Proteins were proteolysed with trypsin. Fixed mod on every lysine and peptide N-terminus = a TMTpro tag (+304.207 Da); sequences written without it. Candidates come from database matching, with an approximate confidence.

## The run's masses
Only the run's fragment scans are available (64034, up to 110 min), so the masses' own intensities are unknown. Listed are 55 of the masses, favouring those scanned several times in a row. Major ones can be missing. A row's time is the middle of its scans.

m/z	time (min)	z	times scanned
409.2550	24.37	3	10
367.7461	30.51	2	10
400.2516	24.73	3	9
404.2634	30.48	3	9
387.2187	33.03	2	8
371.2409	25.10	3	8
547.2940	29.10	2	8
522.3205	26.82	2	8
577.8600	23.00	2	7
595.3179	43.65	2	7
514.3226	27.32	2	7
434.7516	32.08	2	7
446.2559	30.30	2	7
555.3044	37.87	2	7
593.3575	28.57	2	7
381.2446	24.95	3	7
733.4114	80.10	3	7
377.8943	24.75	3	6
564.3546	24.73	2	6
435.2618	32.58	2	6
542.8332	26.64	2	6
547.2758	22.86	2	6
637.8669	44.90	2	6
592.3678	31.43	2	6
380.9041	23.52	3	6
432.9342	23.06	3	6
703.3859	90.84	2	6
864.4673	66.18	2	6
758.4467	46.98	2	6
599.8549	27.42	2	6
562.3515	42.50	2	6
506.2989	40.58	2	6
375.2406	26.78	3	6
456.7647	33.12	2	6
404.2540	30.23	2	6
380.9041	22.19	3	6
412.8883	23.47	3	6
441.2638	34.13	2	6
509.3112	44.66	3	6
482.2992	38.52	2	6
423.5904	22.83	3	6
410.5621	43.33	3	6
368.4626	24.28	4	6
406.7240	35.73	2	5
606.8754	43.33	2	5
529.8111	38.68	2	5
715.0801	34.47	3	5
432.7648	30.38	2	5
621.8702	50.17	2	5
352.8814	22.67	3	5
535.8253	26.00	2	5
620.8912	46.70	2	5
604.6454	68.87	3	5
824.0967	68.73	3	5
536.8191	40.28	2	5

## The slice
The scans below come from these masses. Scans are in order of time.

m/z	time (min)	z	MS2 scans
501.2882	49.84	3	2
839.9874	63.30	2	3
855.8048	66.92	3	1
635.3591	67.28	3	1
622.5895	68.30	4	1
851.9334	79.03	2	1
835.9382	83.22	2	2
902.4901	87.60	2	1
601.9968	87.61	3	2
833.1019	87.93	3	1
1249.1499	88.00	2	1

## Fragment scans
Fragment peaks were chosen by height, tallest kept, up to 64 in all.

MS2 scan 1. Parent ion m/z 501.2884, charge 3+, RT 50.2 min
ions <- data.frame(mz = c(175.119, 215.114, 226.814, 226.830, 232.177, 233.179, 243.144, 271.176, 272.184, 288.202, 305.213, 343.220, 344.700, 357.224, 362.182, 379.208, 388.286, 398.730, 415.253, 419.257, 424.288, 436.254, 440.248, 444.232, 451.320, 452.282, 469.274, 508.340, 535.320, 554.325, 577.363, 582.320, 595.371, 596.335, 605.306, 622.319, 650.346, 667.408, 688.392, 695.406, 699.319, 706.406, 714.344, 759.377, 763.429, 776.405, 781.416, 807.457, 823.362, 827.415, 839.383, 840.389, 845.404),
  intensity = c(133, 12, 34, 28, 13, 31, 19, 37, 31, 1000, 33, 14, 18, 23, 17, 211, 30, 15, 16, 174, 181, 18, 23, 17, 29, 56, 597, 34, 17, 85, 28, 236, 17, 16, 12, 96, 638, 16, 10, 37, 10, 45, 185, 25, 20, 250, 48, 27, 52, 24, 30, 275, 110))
Fragment matches: 582.320 b2, 419.257 b1, 554.325 a2, 706.406 y4, 695.406 b3, 508.340 y2, 305.213 cleaved tag, 451.320 y1, 577.363 y3-H2O, 807.457 y5, 344.700 y4-H2O^2+, 595.371 y3, 667.408 a3, 688.392 y4-H2O
Best match: NYITE(-18.01)SGK
Confidence in the match: very low
Alternative assignments: NYITES(-18.01)GK (very low)
The site of the modification is ambiguous.

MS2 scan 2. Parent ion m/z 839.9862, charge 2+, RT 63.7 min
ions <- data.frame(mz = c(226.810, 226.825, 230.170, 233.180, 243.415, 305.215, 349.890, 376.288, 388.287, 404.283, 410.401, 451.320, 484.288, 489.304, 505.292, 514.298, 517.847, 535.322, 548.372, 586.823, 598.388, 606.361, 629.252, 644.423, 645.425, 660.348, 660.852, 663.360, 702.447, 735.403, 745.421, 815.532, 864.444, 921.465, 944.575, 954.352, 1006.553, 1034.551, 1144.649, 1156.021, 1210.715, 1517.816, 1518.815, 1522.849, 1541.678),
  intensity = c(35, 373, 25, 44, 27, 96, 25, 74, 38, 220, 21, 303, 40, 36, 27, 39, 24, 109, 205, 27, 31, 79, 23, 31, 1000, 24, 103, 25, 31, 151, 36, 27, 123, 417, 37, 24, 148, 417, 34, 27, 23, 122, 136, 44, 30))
Fragment matches: 645.425 y3, 1034.551 b7, 921.465 b6, 451.320 y1, 404.283 b1, 548.372 y2, 735.403 b4, 1006.553 a7, 864.444 b5, 535.322 b2, 305.215 cleaved tag, 606.361 b3, 376.288 a1, 944.575 y6, 1144.649 y8, 815.532 y5
Best match: VMAEEGLPPK
Confidence in the match: very high

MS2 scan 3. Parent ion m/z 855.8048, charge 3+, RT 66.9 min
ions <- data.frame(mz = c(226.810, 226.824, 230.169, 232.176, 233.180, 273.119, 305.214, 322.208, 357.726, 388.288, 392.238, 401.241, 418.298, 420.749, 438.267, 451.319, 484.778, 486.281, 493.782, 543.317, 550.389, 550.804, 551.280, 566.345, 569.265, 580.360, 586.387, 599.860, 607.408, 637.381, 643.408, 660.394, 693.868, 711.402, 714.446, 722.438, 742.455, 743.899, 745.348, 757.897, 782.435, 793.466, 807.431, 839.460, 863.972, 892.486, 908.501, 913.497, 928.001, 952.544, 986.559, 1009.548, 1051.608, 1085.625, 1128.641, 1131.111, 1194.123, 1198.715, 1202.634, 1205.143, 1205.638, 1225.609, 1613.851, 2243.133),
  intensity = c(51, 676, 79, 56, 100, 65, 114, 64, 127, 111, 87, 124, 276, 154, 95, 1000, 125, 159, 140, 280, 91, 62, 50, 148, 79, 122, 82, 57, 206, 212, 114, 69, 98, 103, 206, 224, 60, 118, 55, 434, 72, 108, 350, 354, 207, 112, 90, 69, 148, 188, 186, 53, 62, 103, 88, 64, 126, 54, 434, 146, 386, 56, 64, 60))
Fragment matches: 451.319 y1, 757.897 b12^2+, 839.460 y5, 807.431 b13^2+, 863.972 b14^2+, 952.544 y6, 486.281 b7^2+, 928.001 b16^2+, 580.360 y2, 305.214 cleaved tag, 892.486 b15^2+, 711.402 y3, 693.868 b11^2+, 782.435 y4, 1613.851 b13, 1051.608 y7, 550.804 b8^2+, 742.455 b5-NH3
Best match: GLAGRPDEASQQVLGAMEK
Confidence in the match: very high

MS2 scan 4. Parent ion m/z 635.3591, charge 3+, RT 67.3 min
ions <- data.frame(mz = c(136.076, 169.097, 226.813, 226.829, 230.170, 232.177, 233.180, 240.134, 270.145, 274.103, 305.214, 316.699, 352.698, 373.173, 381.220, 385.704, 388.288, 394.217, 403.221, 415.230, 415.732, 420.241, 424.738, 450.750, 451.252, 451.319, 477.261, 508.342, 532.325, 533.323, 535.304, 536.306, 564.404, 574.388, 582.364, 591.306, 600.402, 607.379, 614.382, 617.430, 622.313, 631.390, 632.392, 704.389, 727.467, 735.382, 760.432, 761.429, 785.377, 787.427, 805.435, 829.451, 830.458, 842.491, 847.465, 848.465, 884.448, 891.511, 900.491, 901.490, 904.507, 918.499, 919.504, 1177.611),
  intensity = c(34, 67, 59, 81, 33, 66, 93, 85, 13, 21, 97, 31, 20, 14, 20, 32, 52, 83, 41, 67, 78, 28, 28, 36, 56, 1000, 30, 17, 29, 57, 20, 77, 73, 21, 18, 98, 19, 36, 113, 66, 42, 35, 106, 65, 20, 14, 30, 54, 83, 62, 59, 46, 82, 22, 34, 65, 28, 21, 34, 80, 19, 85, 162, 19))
Fragment matches: 451.319 y1, 614.382 y2, 591.306 b3, 305.214 cleaved tag, 704.389 b4, 787.427 b5-H2O, 805.435 b5, 136.076 imm Y, 477.261 b2, 842.491 y4, 274.103 internal-SAD, 727.467 y3, 904.507 b6, 1177.611 b9, 373.173 internal-VSAD
Best match: GN(+0.98)NLTVSADLYK
Confidence in the match: high
Alternative assignments: GNN(+0.98)LTVSADLYK (very low)
The site of the modification is ambiguous.

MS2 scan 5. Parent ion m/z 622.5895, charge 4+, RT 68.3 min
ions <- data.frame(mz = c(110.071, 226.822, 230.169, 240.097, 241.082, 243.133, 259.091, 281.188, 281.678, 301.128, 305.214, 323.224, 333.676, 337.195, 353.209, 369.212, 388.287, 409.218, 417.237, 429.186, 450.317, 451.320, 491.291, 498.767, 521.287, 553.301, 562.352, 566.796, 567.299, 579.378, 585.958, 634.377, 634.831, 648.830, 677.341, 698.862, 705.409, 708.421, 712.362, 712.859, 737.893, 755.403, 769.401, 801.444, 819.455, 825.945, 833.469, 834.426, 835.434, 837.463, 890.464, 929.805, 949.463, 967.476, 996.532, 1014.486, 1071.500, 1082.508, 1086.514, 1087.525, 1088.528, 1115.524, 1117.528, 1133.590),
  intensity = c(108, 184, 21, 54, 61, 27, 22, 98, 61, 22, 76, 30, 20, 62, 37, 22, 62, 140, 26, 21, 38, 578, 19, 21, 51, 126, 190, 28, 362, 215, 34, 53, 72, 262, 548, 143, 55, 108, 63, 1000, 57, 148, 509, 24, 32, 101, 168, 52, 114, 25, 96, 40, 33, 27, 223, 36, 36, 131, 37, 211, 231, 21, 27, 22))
Fragment matches: 712.859 b10^2+, 451.320 y1, 677.341 b9^2+, 769.401 b11^2+, 567.299 b7^2+, 648.830 b8^2+, 996.532 b6, 579.378 y2, 562.352 y2-NH3, 833.469 b5, 110.071 imm H, 708.421 y3, 825.945 b12^2+, 890.464 b13^2+, 305.214 cleaved tag, 281.678 y2-NH3^2+, 241.082 internal-EE-H2O, 737.893 y10-NH3^2+, 705.409 b4, 634.377 b3, 521.287 b2, 819.455 y4-H2O, 243.133 internal-EL, 837.463 y4, 301.128 internal-YH, 259.091 internal-EE, 1133.590 b7, 429.186 internal-QYH
Best match: SELAQYHYGALLEEQK
Confidence in the match: very high

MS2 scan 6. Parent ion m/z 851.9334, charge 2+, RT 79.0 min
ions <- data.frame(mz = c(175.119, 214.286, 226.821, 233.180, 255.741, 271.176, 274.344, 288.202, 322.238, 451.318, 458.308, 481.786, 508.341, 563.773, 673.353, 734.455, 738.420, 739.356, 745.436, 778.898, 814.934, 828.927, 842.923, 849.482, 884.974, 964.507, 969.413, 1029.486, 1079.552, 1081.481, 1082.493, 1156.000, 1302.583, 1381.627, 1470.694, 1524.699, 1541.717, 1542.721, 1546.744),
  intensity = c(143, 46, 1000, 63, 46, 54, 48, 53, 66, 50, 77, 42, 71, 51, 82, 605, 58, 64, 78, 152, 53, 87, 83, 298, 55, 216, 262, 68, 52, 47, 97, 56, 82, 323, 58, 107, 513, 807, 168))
Fragment matches: 734.455 y6, 849.482 y7, 969.413 b5, 964.507 y8, 175.119 y1, 1082.493 b6, 842.923 precursor-H2O^2+, 1302.583 b8, 458.308 y4, 739.356 b3, 271.176 y2-NH3, 288.202 y2
Best match: W(+31.99)TDDDLYGIIR
Confidence in the match: high

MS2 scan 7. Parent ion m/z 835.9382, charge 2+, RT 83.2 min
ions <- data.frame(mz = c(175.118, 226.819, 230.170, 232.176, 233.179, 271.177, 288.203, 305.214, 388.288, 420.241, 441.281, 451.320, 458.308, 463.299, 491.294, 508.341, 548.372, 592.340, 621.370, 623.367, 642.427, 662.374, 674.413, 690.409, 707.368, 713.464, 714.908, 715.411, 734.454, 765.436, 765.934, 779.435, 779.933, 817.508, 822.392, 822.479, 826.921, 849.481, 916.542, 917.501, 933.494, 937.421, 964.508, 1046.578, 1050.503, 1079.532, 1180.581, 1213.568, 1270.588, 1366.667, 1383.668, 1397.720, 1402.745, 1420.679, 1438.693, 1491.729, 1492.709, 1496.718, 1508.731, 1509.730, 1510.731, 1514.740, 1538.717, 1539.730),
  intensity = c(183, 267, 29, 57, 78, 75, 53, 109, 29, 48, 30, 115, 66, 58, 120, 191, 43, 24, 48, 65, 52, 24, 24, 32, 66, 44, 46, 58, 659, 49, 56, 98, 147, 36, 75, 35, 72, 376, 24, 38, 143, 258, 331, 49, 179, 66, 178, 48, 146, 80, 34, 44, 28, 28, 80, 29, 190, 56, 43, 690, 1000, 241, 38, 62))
Relative to scan 6, the neutral mass is about 31.99 Da lighter. Recurring here: scan 6's y1, y2, y4, y6, y7 and y8. Shifted by that mass: scan 6's b3 to 707.368, b5 to 937.421, b6 to 1050.503, b8 to 1270.588.
Fragment matches: 734.454 y6, 849.481 y7, 964.508 y8, 937.421 b5, 175.118 y1, 1050.503 b6, 1180.581 y10, 1270.588 b8, 491.294 b1, 305.214 cleaved tag, 271.177 y2-NH3, 822.392 b4, 458.308 y4, 707.368 b3, 1079.532 y9, 463.299 a1, 288.203 y2, 621.370 y5, 1213.568 b7, 1383.668 b9, 441.281 y4-NH3, 592.340 b2
Best match: WTDDDLYGIIR
Confidence in the match: very high

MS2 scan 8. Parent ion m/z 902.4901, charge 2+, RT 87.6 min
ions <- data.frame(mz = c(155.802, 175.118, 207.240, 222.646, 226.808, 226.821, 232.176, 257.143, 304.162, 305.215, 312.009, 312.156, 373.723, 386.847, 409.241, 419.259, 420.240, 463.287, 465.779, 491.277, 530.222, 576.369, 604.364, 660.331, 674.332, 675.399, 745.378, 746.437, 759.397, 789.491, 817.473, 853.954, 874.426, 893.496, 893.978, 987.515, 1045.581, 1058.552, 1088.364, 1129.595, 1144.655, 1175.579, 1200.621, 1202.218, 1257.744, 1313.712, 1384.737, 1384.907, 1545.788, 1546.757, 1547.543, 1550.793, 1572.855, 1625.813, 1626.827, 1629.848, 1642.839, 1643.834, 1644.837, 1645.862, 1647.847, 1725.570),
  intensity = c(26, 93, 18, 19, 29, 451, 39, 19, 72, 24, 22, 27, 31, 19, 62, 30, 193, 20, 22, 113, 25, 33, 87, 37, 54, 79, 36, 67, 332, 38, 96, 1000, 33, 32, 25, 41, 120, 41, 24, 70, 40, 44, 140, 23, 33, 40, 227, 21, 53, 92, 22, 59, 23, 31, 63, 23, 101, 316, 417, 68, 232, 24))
Fragment matches: 759.397 y6, 1384.737 y13, 420.240 b1, 1200.621 y11, 1045.581 b8, 491.277 b2, 817.473 b6, 175.118 y1, 604.364 b3, 675.399 b4, 304.162 y2, 1129.595 y10, 746.437 b5, 987.515 y8, 1058.552 y9, 1313.712 y12, 1144.655 b9, 660.331 y5, 874.426 y7, 576.369 a3, 1257.744 b10, 893.496 precursor-H2O^2+, 530.222 y4-NH3, 893.978 precursor-NH3^2+, 305.215 cleaved tag, 1629.848 b13, 463.287 a2
Best match: DAIAAAIDVLNEER
Confidence in the match: very high

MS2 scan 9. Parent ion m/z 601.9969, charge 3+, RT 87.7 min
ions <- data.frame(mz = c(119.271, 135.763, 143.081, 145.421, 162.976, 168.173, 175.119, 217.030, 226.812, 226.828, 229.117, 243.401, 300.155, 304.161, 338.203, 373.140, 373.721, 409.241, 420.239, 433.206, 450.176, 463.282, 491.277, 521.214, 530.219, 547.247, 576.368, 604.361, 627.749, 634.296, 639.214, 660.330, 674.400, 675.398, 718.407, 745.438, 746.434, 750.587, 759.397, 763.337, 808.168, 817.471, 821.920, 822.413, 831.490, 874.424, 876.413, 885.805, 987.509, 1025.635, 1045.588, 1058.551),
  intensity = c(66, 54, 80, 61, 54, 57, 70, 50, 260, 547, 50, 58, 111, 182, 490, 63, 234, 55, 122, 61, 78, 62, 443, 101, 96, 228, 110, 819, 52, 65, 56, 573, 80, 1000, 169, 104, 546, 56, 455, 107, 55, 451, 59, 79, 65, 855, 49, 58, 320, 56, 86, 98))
Same neutral mass as scan 8, in a different charge state and at about the same time. Shared peaks include scan 8's b8, y1, y2, y5, y6, y7, y8 and y9.
Fragment matches: 675.398 b4, 874.424 y7, 604.361 b3, 660.330 y5, 746.434 b5, 759.397 y6, 817.471 b6, 491.277 b2, 987.509 y8, 547.247 y4, 304.161 y2, 420.239 b1, 300.155 internal-AID, 576.368 a3, 1058.551 y9, 530.219 y4-NH3, 1045.588 b8, 143.081 internal-AA, 175.119 y1, 463.282 a2, 433.206 y3, 229.117 internal-ID
Best match: DAIAAAIDVLNEER
Confidence in the match: very high

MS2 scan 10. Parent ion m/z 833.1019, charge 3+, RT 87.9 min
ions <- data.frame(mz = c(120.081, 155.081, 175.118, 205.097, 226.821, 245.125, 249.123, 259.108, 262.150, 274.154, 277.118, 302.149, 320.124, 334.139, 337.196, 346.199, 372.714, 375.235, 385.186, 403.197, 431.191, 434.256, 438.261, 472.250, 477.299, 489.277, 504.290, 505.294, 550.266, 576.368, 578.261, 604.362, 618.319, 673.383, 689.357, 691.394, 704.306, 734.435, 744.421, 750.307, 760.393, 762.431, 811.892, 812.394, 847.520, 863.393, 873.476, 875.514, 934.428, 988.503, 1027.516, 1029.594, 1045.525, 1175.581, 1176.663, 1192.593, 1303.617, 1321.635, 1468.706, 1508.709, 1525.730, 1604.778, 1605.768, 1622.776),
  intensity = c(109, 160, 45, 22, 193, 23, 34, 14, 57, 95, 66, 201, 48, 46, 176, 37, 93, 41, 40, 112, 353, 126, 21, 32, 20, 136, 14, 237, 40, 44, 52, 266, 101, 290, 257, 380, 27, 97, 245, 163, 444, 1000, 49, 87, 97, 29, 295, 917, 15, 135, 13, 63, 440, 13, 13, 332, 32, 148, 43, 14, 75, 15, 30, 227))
Fragment matches: 762.431 b5, 875.514 b6, 760.393 y7, 1045.525 y10, 691.394 b4, 431.191 internal-PGFE, 1192.593 y11, 873.476 y8, 673.383 b4-H2O, 604.362 b3, 689.357 y6, 744.421 b5-H2O, 505.294 b2, 1622.776 y15, 302.149 internal-PGF, 155.081 internal-PG, 1321.635 y12, 489.277 y4, 988.503 y9, 434.256 b1, 120.081 imm F, 618.319 y5, 847.520 a6, 734.435 a5, 812.394 y15^2+ isotope, 1525.730 y14, 277.118 internal-FE, 1029.594 b8, 262.150 y2, 578.261 internal-PGFEF, 811.892 y15^2+, 320.124 internal-FGD, 334.139 internal-GFE, 175.118 y1, 576.368 a3, 1468.706 y13, 375.235 y3, 249.123 internal-FE-CO, 472.250 y4-NH3, 1303.617 y12-H2O, 245.125 y2-NH3, 205.097 internal-GF, 477.299 a2, 1604.778 y15-H2O, 1508.709 y14-NH3, 259.108 internal-FE-H2O, 1027.516 y10-H2O, 1176.663 b9
Best match: EAVSALPGFEFGDIAAENLSR
Confidence in the match: very high

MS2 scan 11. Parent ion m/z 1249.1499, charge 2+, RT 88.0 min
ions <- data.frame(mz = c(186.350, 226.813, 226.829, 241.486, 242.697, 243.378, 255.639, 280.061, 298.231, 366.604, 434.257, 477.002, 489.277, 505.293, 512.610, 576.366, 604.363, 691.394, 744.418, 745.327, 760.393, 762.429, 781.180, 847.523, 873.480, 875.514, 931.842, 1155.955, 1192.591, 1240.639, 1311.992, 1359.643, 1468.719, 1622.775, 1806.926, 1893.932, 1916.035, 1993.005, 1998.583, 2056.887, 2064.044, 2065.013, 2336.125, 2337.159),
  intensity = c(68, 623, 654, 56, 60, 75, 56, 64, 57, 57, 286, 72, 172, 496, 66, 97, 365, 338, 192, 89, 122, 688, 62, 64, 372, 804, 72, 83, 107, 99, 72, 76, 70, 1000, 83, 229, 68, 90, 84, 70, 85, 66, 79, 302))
Same neutral mass as scan 10, at another charge and at about the same time. The peaks in common include scan 10's b5, b6, y4, y7, y8, y11, y13 and y15.
Fragment matches: 1622.775 y15, 875.514 b6, 762.429 b5, 505.293 b2, 873.480 y8, 604.363 b3, 691.394 b4, 434.257 b1, 1893.932 y18, 744.418 b5-H2O, 489.277 y4, 760.393 y7, 1192.591 y11, 1240.639 precursor-NH3^2+, 576.366 a3, 1993.005 y19, 2064.044 y20, 1468.719 y13, 847.523 a6
Best match: EAVSALPGFEFGDIAAENLSR
Confidence in the match: very high

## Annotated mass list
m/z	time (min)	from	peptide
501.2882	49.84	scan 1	NYITE(-18.01)SGK (only a guess)
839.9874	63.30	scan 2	VMAEEGLPPK
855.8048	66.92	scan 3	GLAGRPDEASQQVLGAMEK
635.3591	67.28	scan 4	GN(+0.98)NLTVSADLYK (site uncertain)
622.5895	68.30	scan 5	SELAQYHYGALLEEQK
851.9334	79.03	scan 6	W(+31.99)TDDDLYGIIR
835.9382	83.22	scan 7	WTDDDLYGIIR
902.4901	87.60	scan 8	DAIAAAIDVLNEER
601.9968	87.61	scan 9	DAIAAAIDVLNEER
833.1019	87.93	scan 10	EAVSALPGFEFGDIAAENLSR
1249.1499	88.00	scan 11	EAVSALPGFEFGDIAAENLSR